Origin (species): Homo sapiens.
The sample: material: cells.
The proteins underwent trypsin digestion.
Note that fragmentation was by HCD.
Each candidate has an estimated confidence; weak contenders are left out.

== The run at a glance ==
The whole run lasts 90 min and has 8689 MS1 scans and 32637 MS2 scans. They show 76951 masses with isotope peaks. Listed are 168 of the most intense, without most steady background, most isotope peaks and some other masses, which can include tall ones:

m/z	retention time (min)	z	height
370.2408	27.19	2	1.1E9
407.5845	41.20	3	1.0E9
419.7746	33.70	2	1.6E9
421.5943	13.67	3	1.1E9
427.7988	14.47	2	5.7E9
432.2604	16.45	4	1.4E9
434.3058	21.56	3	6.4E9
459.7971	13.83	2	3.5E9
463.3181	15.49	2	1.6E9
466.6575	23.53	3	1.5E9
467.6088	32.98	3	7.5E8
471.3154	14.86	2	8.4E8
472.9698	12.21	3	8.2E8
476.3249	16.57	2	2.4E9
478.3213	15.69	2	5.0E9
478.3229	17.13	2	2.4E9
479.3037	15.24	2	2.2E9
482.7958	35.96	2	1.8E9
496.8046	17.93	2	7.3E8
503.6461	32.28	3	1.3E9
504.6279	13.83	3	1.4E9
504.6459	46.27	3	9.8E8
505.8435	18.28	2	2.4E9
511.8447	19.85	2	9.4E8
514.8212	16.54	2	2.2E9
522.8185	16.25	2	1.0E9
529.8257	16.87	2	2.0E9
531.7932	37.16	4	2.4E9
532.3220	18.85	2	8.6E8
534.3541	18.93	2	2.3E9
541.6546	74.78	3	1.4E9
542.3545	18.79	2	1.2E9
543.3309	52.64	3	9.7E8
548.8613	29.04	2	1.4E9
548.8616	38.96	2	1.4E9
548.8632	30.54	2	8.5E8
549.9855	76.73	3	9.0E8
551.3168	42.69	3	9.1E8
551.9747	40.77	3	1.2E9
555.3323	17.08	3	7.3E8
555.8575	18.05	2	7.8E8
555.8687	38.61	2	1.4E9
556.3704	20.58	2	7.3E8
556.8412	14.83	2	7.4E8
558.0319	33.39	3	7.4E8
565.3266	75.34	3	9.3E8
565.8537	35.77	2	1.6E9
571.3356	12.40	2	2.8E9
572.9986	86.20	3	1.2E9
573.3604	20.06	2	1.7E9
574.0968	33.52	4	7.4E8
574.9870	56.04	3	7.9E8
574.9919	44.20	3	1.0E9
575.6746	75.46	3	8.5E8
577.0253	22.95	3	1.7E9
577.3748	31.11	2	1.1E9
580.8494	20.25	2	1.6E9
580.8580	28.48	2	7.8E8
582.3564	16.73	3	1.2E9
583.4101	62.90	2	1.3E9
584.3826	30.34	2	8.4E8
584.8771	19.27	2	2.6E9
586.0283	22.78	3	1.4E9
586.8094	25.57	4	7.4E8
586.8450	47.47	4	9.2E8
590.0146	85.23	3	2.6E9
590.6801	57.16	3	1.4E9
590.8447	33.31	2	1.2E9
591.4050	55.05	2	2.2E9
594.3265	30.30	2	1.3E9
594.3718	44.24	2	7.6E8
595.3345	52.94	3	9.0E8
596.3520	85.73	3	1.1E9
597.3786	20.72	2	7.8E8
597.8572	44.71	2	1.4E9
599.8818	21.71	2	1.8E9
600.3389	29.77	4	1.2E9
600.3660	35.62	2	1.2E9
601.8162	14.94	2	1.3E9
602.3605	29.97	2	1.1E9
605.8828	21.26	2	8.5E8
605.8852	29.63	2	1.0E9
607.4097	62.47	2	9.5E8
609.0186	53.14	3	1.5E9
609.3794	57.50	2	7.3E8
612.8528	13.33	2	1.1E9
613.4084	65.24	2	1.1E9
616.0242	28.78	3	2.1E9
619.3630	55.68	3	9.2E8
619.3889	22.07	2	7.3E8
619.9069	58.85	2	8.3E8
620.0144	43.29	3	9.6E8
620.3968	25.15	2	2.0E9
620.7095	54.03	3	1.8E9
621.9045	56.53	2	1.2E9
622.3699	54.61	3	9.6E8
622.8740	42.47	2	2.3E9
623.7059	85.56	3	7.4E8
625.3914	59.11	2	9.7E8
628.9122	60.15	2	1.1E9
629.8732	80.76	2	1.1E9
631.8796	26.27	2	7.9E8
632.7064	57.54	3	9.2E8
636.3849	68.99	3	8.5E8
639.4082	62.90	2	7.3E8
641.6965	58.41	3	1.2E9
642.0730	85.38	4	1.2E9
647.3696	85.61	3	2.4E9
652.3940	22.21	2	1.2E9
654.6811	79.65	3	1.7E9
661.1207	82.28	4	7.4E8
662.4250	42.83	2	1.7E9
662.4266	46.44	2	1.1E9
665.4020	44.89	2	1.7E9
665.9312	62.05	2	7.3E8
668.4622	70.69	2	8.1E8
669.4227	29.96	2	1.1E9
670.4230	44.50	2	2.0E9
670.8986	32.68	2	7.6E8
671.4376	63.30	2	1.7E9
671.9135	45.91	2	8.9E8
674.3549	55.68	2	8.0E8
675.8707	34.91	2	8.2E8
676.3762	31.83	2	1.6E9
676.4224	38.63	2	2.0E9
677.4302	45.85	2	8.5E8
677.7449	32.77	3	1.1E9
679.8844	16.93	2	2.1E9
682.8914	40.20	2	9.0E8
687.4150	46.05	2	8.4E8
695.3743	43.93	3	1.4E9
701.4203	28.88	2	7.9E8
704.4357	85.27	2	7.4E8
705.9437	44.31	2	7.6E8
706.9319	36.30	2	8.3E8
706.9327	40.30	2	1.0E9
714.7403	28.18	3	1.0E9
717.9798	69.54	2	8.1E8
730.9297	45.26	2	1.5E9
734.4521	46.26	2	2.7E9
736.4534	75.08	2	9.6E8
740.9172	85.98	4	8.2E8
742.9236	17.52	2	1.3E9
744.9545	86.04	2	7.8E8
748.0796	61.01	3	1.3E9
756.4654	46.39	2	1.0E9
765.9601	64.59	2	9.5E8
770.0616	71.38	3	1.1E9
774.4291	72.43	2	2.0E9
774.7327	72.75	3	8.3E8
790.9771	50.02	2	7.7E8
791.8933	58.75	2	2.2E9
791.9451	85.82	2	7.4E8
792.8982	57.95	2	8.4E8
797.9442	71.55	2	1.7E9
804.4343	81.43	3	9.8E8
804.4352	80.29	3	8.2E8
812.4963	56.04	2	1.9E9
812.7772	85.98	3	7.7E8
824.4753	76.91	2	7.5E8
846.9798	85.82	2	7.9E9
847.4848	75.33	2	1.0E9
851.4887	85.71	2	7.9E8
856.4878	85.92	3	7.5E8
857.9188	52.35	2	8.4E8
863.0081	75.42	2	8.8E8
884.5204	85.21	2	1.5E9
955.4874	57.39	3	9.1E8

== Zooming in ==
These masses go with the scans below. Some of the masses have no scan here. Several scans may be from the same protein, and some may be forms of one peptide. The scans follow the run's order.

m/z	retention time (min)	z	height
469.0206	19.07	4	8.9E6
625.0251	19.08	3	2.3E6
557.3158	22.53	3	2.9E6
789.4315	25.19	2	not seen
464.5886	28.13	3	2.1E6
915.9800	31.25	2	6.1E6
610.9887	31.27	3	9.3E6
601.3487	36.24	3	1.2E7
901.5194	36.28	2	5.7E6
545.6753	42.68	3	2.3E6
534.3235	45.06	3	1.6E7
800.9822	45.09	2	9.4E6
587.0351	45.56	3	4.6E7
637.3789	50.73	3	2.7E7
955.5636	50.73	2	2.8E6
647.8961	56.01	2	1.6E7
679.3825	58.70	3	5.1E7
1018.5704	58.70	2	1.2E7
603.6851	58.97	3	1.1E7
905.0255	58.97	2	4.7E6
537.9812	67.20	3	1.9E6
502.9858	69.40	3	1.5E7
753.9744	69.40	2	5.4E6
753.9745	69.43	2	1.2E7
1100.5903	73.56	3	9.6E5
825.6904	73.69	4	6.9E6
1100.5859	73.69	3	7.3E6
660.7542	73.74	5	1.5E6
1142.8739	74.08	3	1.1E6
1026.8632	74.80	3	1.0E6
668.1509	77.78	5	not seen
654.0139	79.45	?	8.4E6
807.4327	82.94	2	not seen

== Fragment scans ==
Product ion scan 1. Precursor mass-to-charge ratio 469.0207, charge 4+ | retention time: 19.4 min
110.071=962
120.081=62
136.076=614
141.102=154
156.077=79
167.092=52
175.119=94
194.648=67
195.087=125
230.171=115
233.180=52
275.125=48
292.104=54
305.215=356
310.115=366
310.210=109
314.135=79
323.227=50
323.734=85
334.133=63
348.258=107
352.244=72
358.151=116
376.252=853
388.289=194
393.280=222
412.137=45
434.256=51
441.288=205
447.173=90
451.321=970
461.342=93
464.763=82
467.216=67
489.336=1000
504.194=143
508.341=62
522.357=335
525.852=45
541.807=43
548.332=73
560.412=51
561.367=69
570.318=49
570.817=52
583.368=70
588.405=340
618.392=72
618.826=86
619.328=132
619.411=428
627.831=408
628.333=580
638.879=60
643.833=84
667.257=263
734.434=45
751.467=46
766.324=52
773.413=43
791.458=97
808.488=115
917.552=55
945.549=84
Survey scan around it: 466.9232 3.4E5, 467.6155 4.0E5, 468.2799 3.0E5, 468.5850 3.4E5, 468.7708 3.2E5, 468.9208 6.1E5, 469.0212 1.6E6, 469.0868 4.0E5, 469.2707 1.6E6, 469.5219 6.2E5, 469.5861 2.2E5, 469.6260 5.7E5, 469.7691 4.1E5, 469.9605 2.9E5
Peak labels:
immonium H 110.071
immonium Y 136.076
internal GH-CO 167.092
internal GH 195.087
internal HH 275.125
whole tag 305.215
internal HGD 310.115
y3++ 310.210
a1 348.258
internal YGH 358.151
b1 376.252
internal HHGD 447.173
y1 451.321
a2 461.342
y6++ 464.763
b2 489.336
y2 522.357
b7++ 541.807
a3 560.412
b8++ 570.318
b8++ M+1 570.817
b3 588.405
b9-H2O++ 618.826
y3 619.411
b9++ 627.831
b9++ M+1 628.333
y4 734.434
b4 751.467
y5 791.458
b5 808.488
a6 917.552
b6 945.549
Suggested sequence: [+304.2071]-ALVYGHHGDPAK[+304.2071]
Assignment confidence: 99%
Competing matches: nothing close
Source protein: Enoyl-[acyl-carrier-protein] reductase, mitochondrial (MECR, Q9BV79)

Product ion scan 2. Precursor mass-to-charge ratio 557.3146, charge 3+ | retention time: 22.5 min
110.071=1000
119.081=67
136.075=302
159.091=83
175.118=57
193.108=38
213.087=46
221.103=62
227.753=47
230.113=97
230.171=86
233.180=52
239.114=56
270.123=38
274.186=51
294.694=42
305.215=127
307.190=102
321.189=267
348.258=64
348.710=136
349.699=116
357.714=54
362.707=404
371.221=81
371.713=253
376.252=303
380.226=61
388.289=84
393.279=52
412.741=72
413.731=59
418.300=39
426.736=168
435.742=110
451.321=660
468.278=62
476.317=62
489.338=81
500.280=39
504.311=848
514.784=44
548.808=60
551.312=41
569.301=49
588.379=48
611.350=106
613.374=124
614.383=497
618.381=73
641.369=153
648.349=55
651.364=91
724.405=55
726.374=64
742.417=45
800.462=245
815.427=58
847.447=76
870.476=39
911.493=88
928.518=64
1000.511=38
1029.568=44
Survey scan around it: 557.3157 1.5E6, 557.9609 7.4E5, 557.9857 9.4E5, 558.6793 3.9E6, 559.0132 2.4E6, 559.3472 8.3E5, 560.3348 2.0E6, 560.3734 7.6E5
Peak labels:
immonium H 110.071
immonium Y 136.075
immonium W 159.091
internal HT-H2O 221.103
internal TQ 230.113
internal HT 239.114
whole tag 305.215
b3++ 321.189
a1 348.258
b4-H2O++ 362.707
b4++ 371.713
b1 376.252
b5-H2O++ 426.736
b5++ 435.742
y1 451.321
a2 476.317
b2 504.311
precursor-H2O+++ 551.312
a3 613.374
y2 614.383
b3 641.369
b4-H2O 724.405
b4 742.417
y3 800.462
b5 870.476
y4-NH3 911.493
y4 928.518
y5 1029.568
Suggested sequence: [+304.2071]-AQHTQWYK[+304.2071]
Assignment confidence: 99%
Competing matches: nothing close
Source protein: Rab11 family-interacting protein 5 (RAB11FIP5, Q9BXF6)

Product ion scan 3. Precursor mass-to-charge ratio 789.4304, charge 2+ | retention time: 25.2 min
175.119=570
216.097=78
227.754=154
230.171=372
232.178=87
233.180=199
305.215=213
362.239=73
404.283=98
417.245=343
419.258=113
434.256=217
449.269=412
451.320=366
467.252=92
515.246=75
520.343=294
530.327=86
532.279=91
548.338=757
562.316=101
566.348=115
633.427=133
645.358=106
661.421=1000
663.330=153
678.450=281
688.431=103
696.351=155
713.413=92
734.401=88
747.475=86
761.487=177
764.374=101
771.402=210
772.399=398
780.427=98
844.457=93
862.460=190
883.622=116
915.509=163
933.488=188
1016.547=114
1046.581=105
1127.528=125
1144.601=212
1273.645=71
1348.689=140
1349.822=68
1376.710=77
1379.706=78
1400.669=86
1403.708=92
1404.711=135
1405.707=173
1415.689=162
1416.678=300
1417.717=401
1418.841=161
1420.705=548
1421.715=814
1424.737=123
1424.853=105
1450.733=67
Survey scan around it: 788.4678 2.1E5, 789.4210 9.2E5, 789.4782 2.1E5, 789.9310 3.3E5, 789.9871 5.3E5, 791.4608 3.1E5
Peak labels:
y1 175.119
whole tag 305.215
b1 434.256
y5 532.279
b2 562.316
y6 645.358
b4 734.401
precursor-H2O++ 780.427
y8 844.457
b5 862.460
y9 915.509
b6 933.488
y10 1016.547
b7 1046.581
y11 1144.601
Suggested sequence: [+304.2071]-EQTAQAIANTAR
Assignment confidence: 99%
Competing matches: nothing close
Source protein: Ubiquitin carboxyl-terminal hydrolase 28 (USP28, Q96RU2)

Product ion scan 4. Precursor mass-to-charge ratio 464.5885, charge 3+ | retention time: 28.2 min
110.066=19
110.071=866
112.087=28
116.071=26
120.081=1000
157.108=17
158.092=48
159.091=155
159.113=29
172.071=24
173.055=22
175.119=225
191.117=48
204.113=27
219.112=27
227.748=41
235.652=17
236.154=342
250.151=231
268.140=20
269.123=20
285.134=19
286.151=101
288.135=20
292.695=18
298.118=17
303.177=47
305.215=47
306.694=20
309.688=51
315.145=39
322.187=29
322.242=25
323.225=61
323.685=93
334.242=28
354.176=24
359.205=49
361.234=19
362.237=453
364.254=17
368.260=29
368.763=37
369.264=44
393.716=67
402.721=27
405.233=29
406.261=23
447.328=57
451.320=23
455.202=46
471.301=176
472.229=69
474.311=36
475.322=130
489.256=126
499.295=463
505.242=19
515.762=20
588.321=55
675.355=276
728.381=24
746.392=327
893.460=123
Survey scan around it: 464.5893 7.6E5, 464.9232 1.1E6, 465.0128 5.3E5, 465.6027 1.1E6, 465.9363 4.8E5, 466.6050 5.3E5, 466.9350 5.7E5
Peak labels:
immonium H 110.071
immonium R-NH3 112.087
immonium F 120.081
y1-H2O 157.108
y1-NH3 158.092
immonium W 159.091
y1 175.119
internal FA-CO 191.117
internal FA 219.112
b2++ 250.151
internal HF 285.134
y2-NH3 286.151
y2 303.177
whole tag 305.215
internal WQ 315.145
b3++ 323.685
a1 334.242
b4++ 359.205
b1 362.237
b5-H2O++ 393.716
b5++ 402.721
a2 471.301
y3-NH3 472.229
y3 489.256
b2 499.295
y8++ 515.762
y4 588.321
y5 675.355
y6-H2O 728.381
y6 746.392
y7 893.460
Suggested sequence: [+304.2071]-GHFASVWQR
Assignment confidence: 99%
Competing matches: nothing close
Source protein: Aspartyl/asparaginyl beta-hydroxylase (ASPH, Q12797)

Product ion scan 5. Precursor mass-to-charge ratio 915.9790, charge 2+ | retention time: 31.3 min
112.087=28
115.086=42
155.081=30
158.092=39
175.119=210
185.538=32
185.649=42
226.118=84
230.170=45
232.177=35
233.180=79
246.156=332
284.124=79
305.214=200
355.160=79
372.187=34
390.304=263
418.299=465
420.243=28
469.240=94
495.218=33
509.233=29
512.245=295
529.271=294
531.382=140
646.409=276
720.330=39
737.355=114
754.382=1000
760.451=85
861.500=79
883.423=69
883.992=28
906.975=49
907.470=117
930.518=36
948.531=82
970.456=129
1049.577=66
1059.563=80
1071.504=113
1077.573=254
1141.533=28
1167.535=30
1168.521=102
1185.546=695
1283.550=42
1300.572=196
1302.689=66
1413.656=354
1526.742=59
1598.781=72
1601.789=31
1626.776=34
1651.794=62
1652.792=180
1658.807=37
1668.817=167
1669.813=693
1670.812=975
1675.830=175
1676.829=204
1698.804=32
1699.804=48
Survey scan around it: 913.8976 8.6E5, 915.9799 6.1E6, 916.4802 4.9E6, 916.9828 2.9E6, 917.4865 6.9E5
Peak labels:
immonium R-NH3 112.087
internal PG 155.081
y1-NH3 158.092
y1 175.119
internal PQ 226.118
y2 246.156
internal PGE 284.124
whole tag 305.214
internal EPQ 355.160
a1 390.304
b1 418.299
internal PQPGE 509.233
y5-NH3 512.245
y5 529.271
b2 531.382
b3 646.409
y7-NH3 737.355
y7 754.382
b4 760.451
b5 861.500
y8 883.423
precursor-H2O++ 906.975
precursor-NH3++ 907.470
b6-H2O 930.518
b6 948.531
y9 970.456
a7 1049.577
b7-H2O 1059.563
y10 1071.504
b7 1077.573
y11-H2O 1167.535
y11-NH3 1168.521
y11 1185.546
y12-NH3 1283.550
y12 1300.572
b9 1302.689
y13 1413.656
Suggested sequence: [+304.2071]-ILDNTSEPQPGEAR
Assignment confidence: 99%
Competing matches: nothing close
Source protein: Carnitine O-palmitoyltransferase 1, liver isoform (CPT1A, P50416)

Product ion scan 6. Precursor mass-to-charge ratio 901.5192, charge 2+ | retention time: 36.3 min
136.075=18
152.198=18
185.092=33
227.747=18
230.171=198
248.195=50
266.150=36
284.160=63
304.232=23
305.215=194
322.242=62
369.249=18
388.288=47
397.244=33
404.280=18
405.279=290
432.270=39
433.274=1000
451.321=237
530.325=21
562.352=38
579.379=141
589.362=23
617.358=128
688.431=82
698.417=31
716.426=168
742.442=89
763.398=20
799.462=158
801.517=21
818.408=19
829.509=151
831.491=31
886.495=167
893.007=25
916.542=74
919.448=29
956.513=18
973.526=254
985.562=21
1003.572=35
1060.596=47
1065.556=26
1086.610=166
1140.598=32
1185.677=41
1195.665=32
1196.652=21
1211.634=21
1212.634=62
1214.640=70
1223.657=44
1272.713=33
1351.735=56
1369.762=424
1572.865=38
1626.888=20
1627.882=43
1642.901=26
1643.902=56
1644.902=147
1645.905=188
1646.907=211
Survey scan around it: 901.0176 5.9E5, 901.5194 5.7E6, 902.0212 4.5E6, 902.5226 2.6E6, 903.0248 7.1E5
Peak labels:
immonium Y 136.075
internal PS 185.092
internal PSV-H2O 266.150
internal PSV 284.160
whole tag 305.215
internal PSVL 397.244
a1 405.279
b1 433.274
y1 451.321
b2 530.325
y2-NH3 562.352
y2 579.379
a3 589.362
b3 617.358
a4 688.431
b4-H2O 698.417
b4 716.426
y3 742.442
y4 799.462
a5 801.517
b5 829.509
y5 886.495
precursor-NH3++ 893.007
b6 916.542
y6 973.526
b7-H2O 985.562
b7 1003.572
b8 1060.596
y7 1086.610
y8 1185.677
a9 1195.665
b9 1223.657
y9 1272.713
y10 1369.762
Suggested sequence: [+304.2071]-QPSVLSSGYQK[+304.2071]
Assignment confidence: 99%
Competing matches: nothing close
Source protein: Torsin-1A-interacting protein 1 (TOR1AIP1, Q5JTV8)

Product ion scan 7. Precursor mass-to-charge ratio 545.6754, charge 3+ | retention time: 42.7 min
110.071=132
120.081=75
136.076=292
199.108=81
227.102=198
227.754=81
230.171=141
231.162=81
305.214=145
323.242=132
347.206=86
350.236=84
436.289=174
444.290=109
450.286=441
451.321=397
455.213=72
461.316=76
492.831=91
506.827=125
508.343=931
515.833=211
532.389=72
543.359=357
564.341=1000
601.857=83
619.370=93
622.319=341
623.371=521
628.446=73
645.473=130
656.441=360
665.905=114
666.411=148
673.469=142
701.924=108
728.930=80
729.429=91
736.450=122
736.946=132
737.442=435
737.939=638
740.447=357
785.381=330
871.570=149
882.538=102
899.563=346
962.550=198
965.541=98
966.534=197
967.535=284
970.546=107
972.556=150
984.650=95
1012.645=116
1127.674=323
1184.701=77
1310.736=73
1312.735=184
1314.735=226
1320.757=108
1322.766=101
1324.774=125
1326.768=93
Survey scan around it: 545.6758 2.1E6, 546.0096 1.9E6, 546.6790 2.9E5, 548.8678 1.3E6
Peak labels:
whole tag 305.214
b5++ 450.286
y1 451.321
b6++ 506.827
y2 508.343
b7++ 564.341
y3 623.371
y4 736.450
a5 871.570
b5-NH3 882.538
b5 899.563
a6 984.650
b6 1012.645
b7 1127.674
b8 1184.701
Suggested sequence: [+304.2071]-IRT[-18.0106]IELDGK[+304.2071]
Assignment confidence: 50%
Competing matches: [+304.2071]-IRTIE[-18.0106]LDGK[+304.2071] (20%); [+304.2071]-RIT[-18.0106]IELDGK[+304.2071] (15%)
Source protein: Ras-related protein Rab-8A (RAB8A, P61006) (or a close relative), if the peptide is right

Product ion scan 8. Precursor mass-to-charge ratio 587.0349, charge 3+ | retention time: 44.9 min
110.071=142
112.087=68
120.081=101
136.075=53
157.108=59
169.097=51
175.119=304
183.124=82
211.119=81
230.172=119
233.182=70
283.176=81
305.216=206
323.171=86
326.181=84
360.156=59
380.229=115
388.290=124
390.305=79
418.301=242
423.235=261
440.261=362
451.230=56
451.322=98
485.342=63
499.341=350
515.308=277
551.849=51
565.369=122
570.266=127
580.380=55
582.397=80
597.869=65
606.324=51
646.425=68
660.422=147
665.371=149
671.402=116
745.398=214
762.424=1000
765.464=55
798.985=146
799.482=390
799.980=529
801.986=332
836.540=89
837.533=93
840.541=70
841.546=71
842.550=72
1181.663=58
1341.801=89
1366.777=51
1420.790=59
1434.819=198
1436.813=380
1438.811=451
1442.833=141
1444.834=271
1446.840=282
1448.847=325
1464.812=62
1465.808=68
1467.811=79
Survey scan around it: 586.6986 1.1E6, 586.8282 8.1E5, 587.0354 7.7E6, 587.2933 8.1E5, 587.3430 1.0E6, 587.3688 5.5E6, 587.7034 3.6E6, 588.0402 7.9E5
Peak labels:
immonium R-NH3 112.087
immonium F 120.081
y1-H2O 157.108
y1 175.119
whole tag 305.216
internal PPQ 323.171
y3-NH3 326.181
a1 390.305
b1 418.301
y4-NH3 423.235
y4 440.261
b3++ 499.341
b2 565.369
y8++ 597.869
b6++ 660.422
y6 665.371
y9++ 671.402
y7-NH3 745.398
y7 762.424
y9 1341.801
Suggested sequence: [+304.2071]-LFK[+304.2071]PPQPPAR
Assignment confidence: 99%
Competing matches: nothing close
Source protein: Eukaryotic translation initiation factor 3 subunit H (EIF3H, O15372)

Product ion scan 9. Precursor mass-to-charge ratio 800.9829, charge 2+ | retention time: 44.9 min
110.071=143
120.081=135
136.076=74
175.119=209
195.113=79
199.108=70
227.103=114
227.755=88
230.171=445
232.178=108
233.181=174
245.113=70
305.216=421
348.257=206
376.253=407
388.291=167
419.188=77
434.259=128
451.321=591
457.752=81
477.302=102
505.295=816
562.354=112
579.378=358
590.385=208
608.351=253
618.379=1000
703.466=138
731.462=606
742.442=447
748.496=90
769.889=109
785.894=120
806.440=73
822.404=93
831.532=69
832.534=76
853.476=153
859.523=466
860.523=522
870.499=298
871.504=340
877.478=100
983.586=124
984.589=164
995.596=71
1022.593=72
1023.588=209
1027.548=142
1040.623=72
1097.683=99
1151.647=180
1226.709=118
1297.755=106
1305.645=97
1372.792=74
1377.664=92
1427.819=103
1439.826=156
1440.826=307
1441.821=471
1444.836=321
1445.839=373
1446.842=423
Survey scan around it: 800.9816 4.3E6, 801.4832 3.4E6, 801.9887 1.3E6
Peak labels:
immonium Y 136.076
whole tag 305.216
a1 348.257
b1 376.253
y1 451.321
a2 477.302
b2 505.295
y2-NH3 562.354
y2 579.378
a3 590.385
b3 618.379
a4 703.466
b4 731.462
y3 742.442
a5 831.532
y4-NH3 853.476
b5 859.523
y4 870.499
y5 983.586
b6 1022.593
Suggested sequence: [+304.2071]-AELIQYQK[+304.2071]
Assignment confidence: 99%
Competing matches: nothing close
Source protein: Coiled-coil domain-containing protein 93 (CCDC93, Q567U6)

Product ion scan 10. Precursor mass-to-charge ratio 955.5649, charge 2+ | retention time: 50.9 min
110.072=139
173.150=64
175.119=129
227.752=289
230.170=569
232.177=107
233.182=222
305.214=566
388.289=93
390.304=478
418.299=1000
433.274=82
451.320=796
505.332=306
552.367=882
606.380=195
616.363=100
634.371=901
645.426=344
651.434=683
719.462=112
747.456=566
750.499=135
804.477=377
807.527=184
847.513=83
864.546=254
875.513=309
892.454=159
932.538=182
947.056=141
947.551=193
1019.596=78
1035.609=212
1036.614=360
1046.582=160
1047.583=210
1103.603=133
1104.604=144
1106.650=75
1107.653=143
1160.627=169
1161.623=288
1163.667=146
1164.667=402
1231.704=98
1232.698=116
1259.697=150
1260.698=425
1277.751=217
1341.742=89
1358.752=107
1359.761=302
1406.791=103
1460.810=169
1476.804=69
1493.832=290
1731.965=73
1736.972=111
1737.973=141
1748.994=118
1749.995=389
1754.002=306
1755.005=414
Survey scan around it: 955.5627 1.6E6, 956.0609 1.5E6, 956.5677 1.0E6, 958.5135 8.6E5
Peak labels:
whole tag 305.214
a1 390.304
b1 418.299
y1 451.320
b2 505.332
y2 552.367
a3 606.380
b3-H2O 616.363
b3 634.371
y3 651.434
a4 719.462
b4 747.456
y4 750.499
b5 804.477
y5 807.527
y6-NH3 847.513
y6 864.546
b6 875.513
b7 932.538
precursor-NH3++ 947.056
precursor-NH3++ M+1 947.551
y8 1035.609
b8 1046.582
b9 1103.603
b9 M+1 1104.604
y9 1106.650
b10 1160.627
y10 1163.667
b11 1259.697
b12-NH3 1341.742
b12 1358.752
Suggested sequence: [+304.2071]-ISELGAGNGGVVTK[+304.2071]
Assignment confidence: 99%
Competing matches: nothing close
Source protein: Dual specificity mitogen-activated protein kinase kinase 2 (MAP2K2, P36507)

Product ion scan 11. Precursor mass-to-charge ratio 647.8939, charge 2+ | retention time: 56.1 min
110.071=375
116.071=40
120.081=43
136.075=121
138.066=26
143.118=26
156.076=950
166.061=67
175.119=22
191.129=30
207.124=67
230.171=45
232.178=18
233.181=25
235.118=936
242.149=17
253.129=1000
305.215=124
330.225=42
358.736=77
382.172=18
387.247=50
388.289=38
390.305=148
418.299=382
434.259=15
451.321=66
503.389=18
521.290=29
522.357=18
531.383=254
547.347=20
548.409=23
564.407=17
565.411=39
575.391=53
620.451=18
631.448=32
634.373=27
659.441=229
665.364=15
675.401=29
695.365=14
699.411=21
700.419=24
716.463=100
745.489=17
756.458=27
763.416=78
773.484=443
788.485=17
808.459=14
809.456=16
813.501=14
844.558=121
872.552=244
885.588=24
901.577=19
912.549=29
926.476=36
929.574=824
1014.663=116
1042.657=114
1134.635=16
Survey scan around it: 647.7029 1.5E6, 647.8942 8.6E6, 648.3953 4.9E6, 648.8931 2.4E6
Peak labels:
immonium H 110.071
y1-H2O 138.066
y1 156.076
y2-H2O 235.118
internal LQ 242.149
y2 253.129
whole tag 305.215
a1 390.305
b1 418.299
a2 503.389
b2 531.383
a3 631.448
b3 659.441
b4 716.463
a5 745.489
b5-NH3 756.458
b5 773.484
a6 844.558
b6 872.552
a7 901.577
b7-NH3 912.549
b7 929.574
a8 1014.663
b8 1042.657
Suggested sequence: [+304.2071]-ILQGGVGIPH
Assignment confidence: 99%
Competing matches: nothing close
Source protein: Casein kinase I isoform alpha (CSNK1A1, P48729) (or a close relative)

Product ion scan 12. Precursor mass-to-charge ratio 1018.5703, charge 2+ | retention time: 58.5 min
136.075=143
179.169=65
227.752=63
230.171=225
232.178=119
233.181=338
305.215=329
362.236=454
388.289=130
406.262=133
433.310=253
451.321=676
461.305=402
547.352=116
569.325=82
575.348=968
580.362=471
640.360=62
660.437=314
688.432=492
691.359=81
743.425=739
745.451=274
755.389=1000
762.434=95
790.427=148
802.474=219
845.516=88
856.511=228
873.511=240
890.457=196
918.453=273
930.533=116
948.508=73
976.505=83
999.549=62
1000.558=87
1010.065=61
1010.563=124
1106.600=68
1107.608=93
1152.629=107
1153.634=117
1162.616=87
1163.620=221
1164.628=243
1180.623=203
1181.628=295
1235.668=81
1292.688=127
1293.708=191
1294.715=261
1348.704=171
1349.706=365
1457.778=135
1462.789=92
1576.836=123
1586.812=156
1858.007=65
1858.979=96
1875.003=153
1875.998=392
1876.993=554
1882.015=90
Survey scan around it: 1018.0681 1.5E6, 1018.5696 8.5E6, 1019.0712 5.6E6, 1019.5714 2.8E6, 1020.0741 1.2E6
Peak labels:
immonium Y 136.075
whole tag 305.215
b1 362.236
a2 433.310
y1 451.321
b2 461.305
a3 547.352
b3 575.348
y2 580.362
a4 660.437
b4 688.432
y3 743.425
b5 745.451
b6 802.474
a7 845.516
y4 856.511
b7 873.511
b8 930.533
b9-H2O 999.549
y6 1106.600
y6 M+1 1107.608
a10 1152.629
a10 M+1 1153.634
b10-H2O 1162.616
y7 1163.620
y7 M+1 1164.628
b10 1180.623
b10 M+1 1181.628
b11 1293.708
b11 M+1 1294.715
y10 1348.704
Suggested sequence: [+304.2071]-GVNIGGAGSYIYEK[+304.2071]
Assignment confidence: 99%
Competing matches: nothing close
Source protein: Cysteine-rich protein 2 (CRIP2, P52943)

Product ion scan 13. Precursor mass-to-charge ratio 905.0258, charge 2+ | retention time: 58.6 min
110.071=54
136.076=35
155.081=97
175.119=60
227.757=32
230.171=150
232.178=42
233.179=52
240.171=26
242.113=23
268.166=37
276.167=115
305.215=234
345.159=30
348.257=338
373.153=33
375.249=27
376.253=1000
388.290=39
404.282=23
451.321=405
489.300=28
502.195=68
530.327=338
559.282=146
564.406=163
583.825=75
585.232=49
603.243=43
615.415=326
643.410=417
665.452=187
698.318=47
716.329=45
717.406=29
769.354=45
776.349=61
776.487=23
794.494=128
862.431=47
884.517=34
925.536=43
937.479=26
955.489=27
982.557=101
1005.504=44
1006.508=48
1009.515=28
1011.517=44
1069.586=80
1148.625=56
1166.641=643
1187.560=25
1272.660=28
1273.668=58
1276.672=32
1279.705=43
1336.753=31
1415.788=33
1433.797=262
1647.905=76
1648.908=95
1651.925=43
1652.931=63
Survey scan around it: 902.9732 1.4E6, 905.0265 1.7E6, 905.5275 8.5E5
Peak labels:
internal PG 155.081
internal PSG 242.113
internal PGI 268.166
whole tag 305.215
a1 348.257
internal PSGM 373.153
b1 376.253
y1 451.321
internal PSGME 502.195
b3 530.327
y2 564.406
y8++ 583.825
internal PSGMET 603.243
a4 615.415
b4 643.410
y3 665.452
y11++ 717.406
y4-H2O 776.487
y4 794.494
b7 884.517
y5 925.536
y6 982.557
y7 1069.586
y8-H2O 1148.625
y8 1166.641
y10 1336.753
y11-H2O 1415.788
y11 1433.797
Suggested sequence: [+304.2071]-APGIPSGMETLK[+304.2071]
Assignment confidence: 99%
Competing matches: nothing close
Source protein: Sulfotransferase 1A1 (SULT1A1, P50225)

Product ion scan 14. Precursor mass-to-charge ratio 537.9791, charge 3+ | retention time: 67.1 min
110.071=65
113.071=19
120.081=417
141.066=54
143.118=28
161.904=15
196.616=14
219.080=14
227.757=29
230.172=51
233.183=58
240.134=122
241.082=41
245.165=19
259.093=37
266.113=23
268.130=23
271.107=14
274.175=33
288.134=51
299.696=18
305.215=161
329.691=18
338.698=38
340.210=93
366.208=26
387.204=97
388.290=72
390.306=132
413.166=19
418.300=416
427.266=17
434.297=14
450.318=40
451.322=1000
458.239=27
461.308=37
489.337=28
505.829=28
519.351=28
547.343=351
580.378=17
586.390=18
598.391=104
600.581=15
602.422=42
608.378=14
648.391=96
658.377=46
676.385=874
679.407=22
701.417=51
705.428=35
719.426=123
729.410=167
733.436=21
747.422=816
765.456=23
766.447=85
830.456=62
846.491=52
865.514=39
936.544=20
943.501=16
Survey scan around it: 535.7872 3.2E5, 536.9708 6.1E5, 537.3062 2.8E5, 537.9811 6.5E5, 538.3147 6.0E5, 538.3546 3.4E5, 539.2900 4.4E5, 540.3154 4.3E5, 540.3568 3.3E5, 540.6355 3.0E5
Peak labels:
immonium F 120.081
internal EE-H2O 241.082
internal EE 259.093
internal AVN[-17.0265] 268.130
y2++ 299.696
whole tag 305.215
a1 390.306
b1 418.300
y1-NH3 434.297
y1 451.322
a2 519.351
b2 547.343
y2-H2O 580.378
y2 598.391
a3 648.391
b3-H2O 658.377
b3 676.385
a4 719.426
b4-H2O 729.410
b4 747.422
y4 766.447
b5 846.491
y5 865.514
y6 936.544
b6 943.501
Suggested sequence: [+304.2071]-IEEAVN[-17.0265]AFK[+304.2071]
Assignment confidence: 75%
Competing matches: nothing close
Source protein: Aspartyl/asparaginyl beta-hydroxylase (ASPH, Q12797), if the peptide is right

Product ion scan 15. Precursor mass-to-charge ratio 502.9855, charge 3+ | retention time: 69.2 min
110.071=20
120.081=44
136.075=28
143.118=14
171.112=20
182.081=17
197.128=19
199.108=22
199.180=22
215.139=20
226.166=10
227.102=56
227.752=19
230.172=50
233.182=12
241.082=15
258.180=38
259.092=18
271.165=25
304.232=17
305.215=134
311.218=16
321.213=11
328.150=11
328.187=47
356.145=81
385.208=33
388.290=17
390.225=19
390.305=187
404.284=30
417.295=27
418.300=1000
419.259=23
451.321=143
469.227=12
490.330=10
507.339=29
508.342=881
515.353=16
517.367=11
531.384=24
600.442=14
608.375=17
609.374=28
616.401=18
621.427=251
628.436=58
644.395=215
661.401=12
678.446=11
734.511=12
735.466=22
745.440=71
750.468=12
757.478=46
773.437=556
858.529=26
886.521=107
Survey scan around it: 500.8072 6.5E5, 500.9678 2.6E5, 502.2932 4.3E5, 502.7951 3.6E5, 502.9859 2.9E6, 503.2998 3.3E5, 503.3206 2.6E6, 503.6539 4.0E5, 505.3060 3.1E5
Peak labels:
internal LG-CO 143.118
internal LG 171.112
internal PE-CO 199.108
y1++ 226.166
internal PE 227.102
internal EE-H2O 241.082
internal EE 259.092
whole tag 305.215
y3++ 311.218
internal PEE 356.145
a1 390.305
b1 418.300
y1 451.321
internal PEEI 469.227
y2-H2O 490.330
y2 508.342
b2 515.353
a3 616.401
y3 621.427
b3 644.395
y4 734.511
a4 745.440
b4 773.437
a5 858.529
b5 886.521
Suggested sequence: [+304.2071]-IPEEILGK[+304.2071]
Assignment confidence: 95%
Competing matches: [+304.2071]-LPIEELGK[+304.2071] (5%)
Another sequence also explains some of the peaks.
Source protein: Dual specificity mitogen-activated protein kinase kinase 2 (MAP2K2, P36507) (or a close relative)

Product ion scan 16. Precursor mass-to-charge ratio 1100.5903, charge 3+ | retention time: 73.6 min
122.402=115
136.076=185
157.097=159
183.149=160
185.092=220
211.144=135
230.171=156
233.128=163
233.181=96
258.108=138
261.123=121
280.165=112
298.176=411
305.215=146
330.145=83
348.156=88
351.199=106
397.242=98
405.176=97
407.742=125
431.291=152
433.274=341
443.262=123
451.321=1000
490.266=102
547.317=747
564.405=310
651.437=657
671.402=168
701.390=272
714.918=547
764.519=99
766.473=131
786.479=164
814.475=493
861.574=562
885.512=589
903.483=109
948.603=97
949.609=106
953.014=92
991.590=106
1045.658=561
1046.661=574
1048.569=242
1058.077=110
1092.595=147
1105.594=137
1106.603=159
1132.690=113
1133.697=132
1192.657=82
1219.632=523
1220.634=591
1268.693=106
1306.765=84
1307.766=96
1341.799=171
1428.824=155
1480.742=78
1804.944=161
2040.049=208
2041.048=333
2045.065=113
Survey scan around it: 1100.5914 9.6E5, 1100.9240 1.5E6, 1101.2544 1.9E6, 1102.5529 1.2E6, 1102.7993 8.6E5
Peak labels:
immonium Y 136.076
internal SP-CO 157.097
internal PL-CO 183.149
internal SP 185.092
internal PL 211.144
internal PY-CO 233.128
internal QE 258.108
internal PY 261.123
internal SPL-H2O 280.165
internal SPL 298.176
whole tag 305.215
internal PYS-H2O 330.145
internal PYS 348.156
internal PYSG 405.176
y5++ 431.291
b1 433.274
y1 451.321
b2 547.317
y2 564.405
y3 651.437
b4 701.390
y4 764.519
a5 786.479
b5 814.475
y5 861.574
b6 885.512
y6 948.603
y6 M+1 949.609
y7 1045.658
y7 M+1 1046.661
b7 1048.569
b8 1105.594
b8 M+1 1106.603
y8 1132.690
y8 M+1 1133.697
b9 1219.632
b9 M+1 1220.634
y10 1306.765
y10 M+1 1307.766
Suggested sequence: [+304.2071]-QNPGLAYGNPYSGIQESSSPSPLSIK[+304.2071]
Assignment confidence: 99%
Competing matches: nothing close
Source protein: Calcium-binding and coiled-coil domain-containing protein 2 (CALCOCO2, Q13137)

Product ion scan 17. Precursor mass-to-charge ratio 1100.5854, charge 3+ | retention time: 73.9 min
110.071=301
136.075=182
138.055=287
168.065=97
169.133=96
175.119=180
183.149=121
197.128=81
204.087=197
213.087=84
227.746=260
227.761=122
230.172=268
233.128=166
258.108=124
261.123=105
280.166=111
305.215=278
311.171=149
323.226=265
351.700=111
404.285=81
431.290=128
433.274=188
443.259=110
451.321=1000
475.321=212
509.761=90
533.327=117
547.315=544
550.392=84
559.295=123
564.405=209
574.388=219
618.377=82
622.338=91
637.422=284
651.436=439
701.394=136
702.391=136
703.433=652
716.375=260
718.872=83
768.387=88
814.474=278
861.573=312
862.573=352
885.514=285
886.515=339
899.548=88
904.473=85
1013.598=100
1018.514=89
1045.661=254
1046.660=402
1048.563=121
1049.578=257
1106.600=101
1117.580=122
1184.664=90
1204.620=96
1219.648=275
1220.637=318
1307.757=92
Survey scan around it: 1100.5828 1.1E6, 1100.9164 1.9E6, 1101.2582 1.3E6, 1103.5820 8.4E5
Same precursor as scan 16 and at about the same time. The peaks in common include that scan's b6, b9, y1, y2, y3, y5, y5++ and y7.
Peak labels:
immonium Y 136.075
whole tag 305.215
y5++ 431.290
b1 433.274
y1 451.321
b2 547.315
y2 564.405
y3 651.436
b4 701.394
b5 814.474
y5 861.573
b6 885.514
y7 1045.661
y19-H2O++ 1117.580
b9 1219.648
Suggested sequence: [+304.2071]-QNPGLAYGNPYSGIQESSSPSPLSIK[+304.2071]
Assignment confidence: 90%
Competing matches: nothing close
Source protein: Calcium-binding and coiled-coil domain-containing protein 2 (CALCOCO2, Q13137)

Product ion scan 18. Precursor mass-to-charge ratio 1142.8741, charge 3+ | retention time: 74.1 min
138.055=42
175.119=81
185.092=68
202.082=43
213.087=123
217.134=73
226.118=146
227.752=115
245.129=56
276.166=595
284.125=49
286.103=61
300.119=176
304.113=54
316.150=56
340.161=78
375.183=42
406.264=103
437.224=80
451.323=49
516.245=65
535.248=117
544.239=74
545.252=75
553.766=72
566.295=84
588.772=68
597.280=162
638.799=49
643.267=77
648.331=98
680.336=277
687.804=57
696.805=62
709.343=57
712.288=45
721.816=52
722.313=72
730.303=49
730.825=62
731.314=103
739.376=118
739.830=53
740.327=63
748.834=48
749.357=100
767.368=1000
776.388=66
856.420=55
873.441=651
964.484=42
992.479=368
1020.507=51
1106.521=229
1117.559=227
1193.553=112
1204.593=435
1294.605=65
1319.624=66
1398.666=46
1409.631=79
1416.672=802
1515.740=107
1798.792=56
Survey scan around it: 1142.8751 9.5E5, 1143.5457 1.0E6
Peak labels:
y1 175.119
internal SP 185.092
internal NS 202.082
internal PD 213.087
internal PF-CO 217.134
internal PQ 226.118
internal PF 245.129
y2 276.166
internal STD-H2O 286.103
internal PDS 300.119
internal STD 304.113
internal SDI 316.150
internal PQN 340.161
b1 406.264
y9++ 437.224
y5 535.248
internal PDSPF 544.239
b2 566.295
internal PQNSTD 643.267
y6 648.331
b3 680.336
a4 739.376
b4-H2O 749.357
b4 767.368
y8 776.388
y9-NH3 856.420
y9 873.441
a6 964.484
b6 992.479
y10 1020.507
b7 1106.521
y11 1117.559
b8 1193.553
y12 1204.593
b9 1294.605
y13 1319.624
y14-H2O 1398.666
b10 1409.631
y14 1416.672
y15 1515.740
Suggested sequence: [+304.2071]-TC[+57.0215]NSPQNSTDSVSDIVPDSPFPGALGSDTR selected as M+1
Assignment confidence: 99%
Competing matches: nothing close
Source protein: Ubiquitin carboxyl-terminal hydrolase 10 (USP10, Q14694)

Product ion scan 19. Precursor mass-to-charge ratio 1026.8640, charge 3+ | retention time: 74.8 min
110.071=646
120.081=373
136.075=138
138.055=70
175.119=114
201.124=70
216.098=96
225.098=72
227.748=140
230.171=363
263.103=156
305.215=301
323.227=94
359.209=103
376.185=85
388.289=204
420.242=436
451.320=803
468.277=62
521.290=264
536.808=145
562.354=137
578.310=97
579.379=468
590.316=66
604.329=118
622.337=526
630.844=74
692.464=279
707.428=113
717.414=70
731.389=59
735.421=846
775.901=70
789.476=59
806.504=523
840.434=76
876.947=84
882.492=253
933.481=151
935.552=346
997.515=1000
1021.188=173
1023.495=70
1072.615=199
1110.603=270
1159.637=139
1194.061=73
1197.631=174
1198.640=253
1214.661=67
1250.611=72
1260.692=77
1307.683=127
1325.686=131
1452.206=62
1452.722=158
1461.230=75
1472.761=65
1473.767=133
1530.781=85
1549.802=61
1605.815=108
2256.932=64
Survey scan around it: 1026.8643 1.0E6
Peak labels:
immonium H 110.071
immonium F 120.081
internal LS 201.124
internal SQ 216.098
internal SH 225.098
internal FD 263.103
whole tag 305.215
internal LFD 376.185
b1 420.242
y1 451.320
y5++ 468.277
b2 521.290
y6++ 536.808
y2-NH3 562.354
y2 579.379
b3-H2O 604.329
b3 622.337
y8++ 630.844
y3 692.464
a4 707.428
b4-H2O 717.414
y10++ 731.389
b4 735.421
y4-NH3 789.476
y4 806.504
y13++ 876.947
b5 882.492
y5 935.552
b6 997.515
y6 1072.615
b7 1110.603
y7 1159.637
b8 1197.631
b8 M+1 1198.640
y8 1260.692
b9-H2O 1307.683
b9 1325.686
b10 1472.761
b10 M+1 1473.767
y11-H2O 1530.781
y12 1605.815
Suggested sequence: [+304.2071]-DTTLFDLSQFGSSNTSHENLQK[+304.2071] selected as M+1
Assignment confidence: 90%
Competing matches: nothing close
Source protein: DNA mismatch repair protein Msh3 (MSH3, P20585)

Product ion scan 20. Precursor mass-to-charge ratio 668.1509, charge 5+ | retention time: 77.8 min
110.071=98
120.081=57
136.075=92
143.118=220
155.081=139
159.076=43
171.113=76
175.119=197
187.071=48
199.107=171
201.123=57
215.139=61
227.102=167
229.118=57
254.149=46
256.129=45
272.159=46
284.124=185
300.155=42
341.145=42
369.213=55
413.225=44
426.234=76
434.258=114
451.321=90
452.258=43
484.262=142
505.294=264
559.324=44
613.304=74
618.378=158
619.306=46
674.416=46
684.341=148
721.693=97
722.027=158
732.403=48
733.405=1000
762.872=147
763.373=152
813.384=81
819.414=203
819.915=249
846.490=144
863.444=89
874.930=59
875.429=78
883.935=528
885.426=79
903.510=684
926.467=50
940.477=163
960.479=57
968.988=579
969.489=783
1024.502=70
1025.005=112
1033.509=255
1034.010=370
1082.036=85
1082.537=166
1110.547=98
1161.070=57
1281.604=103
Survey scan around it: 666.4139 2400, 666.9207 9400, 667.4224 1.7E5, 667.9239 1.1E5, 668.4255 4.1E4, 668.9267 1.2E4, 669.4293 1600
Peak labels:
immonium H 110.071
internal LG-CO 143.118
internal GP 155.081
internal TG 159.076
internal LG 171.113
y1 175.119
internal EG 187.071
internal PE-CO 199.107
internal IS 201.123
internal IT 215.139
internal PE 227.102
internal LD 229.118
internal GIT-H2O 254.149
internal TGP 256.129
internal GIT 272.159
internal GPE 284.124
internal ALD 300.155
internal GPEG 341.145
internal ITGP 369.213
y3 413.225
b1 434.258
y4 484.262
b2 505.294
y5 613.304
b3 618.378
y6 684.341
y19+++ 721.693
y19+++ M+1 722.027
b4 733.405
y13++ 762.872
y13++ M+1 763.373
y7 813.384
y14++ 819.414
y14++ M+1 819.915
b5 846.490
y15-H2O++ 874.930
y15-NH3++ 875.429
y15++ 883.935
b6 903.510
y8 926.467
y16++ 940.477
y17-NH3++ 960.479
y17++ 968.988
y17++ M+1 969.489
y18-H2O++ 1024.502
y18-NH3++ 1025.005
y18++ 1033.509
y18++ M+1 1034.010
y19++ 1082.036
y19++ M+1 1082.537
y20++ 1110.547
y21++ 1161.070
y11 1281.604
Suggested sequence: [+304.2071]-EALDLGITGPEGIEISRPEELEAEATHR
Assignment confidence: 99%
Competing matches: nothing close
Source protein: Dihydropyrimidinase-related protein 5 (DPYSL5, Q9BPU6)

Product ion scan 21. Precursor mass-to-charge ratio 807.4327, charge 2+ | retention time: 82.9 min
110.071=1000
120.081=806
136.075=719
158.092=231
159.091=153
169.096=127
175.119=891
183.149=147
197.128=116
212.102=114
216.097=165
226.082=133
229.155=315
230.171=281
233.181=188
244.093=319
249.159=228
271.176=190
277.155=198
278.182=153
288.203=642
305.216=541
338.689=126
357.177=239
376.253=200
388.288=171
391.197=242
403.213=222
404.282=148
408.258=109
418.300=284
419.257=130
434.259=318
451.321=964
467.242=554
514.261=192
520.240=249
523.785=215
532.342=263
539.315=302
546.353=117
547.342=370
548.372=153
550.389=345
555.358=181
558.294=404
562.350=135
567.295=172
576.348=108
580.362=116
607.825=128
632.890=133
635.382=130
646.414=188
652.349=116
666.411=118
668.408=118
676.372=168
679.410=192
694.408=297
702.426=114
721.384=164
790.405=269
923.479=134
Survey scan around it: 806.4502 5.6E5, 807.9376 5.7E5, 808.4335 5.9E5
Peak labels: no ion series assigned
Suggested sequence: none found

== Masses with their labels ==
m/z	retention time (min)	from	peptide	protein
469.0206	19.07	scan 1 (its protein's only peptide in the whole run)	[+304.2071]-ALVYGHHGDPAK[+304.2071]	MECR (rests on one peptide)
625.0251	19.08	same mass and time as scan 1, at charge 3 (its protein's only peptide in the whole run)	[+304.2071]-ALVYGHHGDPAK[+304.2071]	MECR (rests on one peptide)
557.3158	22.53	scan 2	[+304.2071]-AQHTQWYK[+304.2071]	RAB11FIP5
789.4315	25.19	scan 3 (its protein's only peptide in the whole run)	[+304.2071]-EQTAQAIANTAR	USP28 (rests on one peptide)
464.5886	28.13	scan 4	[+304.2071]-GHFASVWQR	ASPH
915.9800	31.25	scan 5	[+304.2071]-ILDNTSEPQPGEAR	CPT1A
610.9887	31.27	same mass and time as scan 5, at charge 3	[+304.2071]-ILDNTSEPQPGEAR	CPT1A
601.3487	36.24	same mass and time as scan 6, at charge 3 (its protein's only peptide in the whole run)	[+304.2071]-QPSVLSSGYQK[+304.2071]	TOR1AIP1 (rests on one peptide)
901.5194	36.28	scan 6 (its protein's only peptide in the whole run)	[+304.2071]-QPSVLSSGYQK[+304.2071]	TOR1AIP1 (rests on one peptide)
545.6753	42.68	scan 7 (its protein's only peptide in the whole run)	[+304.2071]-IRT[-18.0106]IELDGK[+304.2071] (uncertain)	RAB8A (or a close relative), if the peptide is right (rests on one peptide)
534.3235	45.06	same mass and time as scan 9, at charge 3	[+304.2071]-AELIQYQK[+304.2071]	CCDC93
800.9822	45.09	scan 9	[+304.2071]-AELIQYQK[+304.2071]	CCDC93
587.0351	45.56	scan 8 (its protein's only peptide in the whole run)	[+304.2071]-LFK[+304.2071]PPQPPAR	EIF3H (rests on one peptide)
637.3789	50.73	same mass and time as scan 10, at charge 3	[+304.2071]-ISELGAGNGGVVTK[+304.2071]	MAP2K2
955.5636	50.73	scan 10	[+304.2071]-ISELGAGNGGVVTK[+304.2071]	MAP2K2
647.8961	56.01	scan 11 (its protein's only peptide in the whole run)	[+304.2071]-ILQGGVGIPH	CSNK1A1 (or a close relative) (rests on one peptide)
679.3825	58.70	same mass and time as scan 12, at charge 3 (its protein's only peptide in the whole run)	[+304.2071]-GVNIGGAGSYIYEK[+304.2071]	CRIP2 (rests on one peptide)
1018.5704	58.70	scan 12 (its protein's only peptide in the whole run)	[+304.2071]-GVNIGGAGSYIYEK[+304.2071]	CRIP2 (rests on one peptide)
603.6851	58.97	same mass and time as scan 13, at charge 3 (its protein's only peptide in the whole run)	[+304.2071]-APGIPSGMETLK[+304.2071]	SULT1A1 (rests on one peptide)
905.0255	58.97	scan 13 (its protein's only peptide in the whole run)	[+304.2071]-APGIPSGMETLK[+304.2071]	SULT1A1 (rests on one peptide)
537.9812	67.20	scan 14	[+304.2071]-IEEAVN[-17.0265]AFK[+304.2071] (uncertain)	ASPH, if the peptide is right
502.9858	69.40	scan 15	[+304.2071]-IPEEILGK[+304.2071]	MAP2K2 (or a close relative)
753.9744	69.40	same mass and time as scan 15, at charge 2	[+304.2071]-IPEEILGK[+304.2071]	MAP2K2 (or a close relative)
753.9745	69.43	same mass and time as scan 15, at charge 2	[+304.2071]-IPEEILGK[+304.2071]	MAP2K2 (or a close relative)
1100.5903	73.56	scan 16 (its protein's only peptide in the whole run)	[+304.2071]-QNPGLAYGNPYSGIQESSSPSPLSIK[+304.2071]	CALCOCO2 (rests on one peptide)
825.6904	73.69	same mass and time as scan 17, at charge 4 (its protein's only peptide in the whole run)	[+304.2071]-QNPGLAYGNPYSGIQESSSPSPLSIK[+304.2071]	CALCOCO2 (rests on one peptide)
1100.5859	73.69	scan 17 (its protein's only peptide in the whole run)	[+304.2071]-QNPGLAYGNPYSGIQESSSPSPLSIK[+304.2071]	CALCOCO2 (rests on one peptide)
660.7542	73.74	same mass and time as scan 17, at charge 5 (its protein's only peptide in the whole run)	[+304.2071]-QNPGLAYGNPYSGIQESSSPSPLSIK[+304.2071]	CALCOCO2 (rests on one peptide)
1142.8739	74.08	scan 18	[+304.2071]-TC[+57.0215]NSPQNSTDSVSDIVPDSPFPGALGSDTR selected as M+1	USP10
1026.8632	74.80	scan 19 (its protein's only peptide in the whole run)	[+304.2071]-DTTLFDLSQFGSSNTSHENLQK[+304.2071] selected as M+1	MSH3 (rests on one peptide)
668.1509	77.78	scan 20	[+304.2071]-EALDLGITGPEGIEISRPEELEAEATHR	DPYSL5
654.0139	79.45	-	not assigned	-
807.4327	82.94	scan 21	not assigned	-

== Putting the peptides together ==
- Scans 10 and 15: 2 peptides of Dual specificity mitogen-activated protein kinase kinase 2 (MAP2K2, P36507). These scans cover residues 75-88 and 165-172 of its 400 residues. 1 of the peptides could also come from a close relative.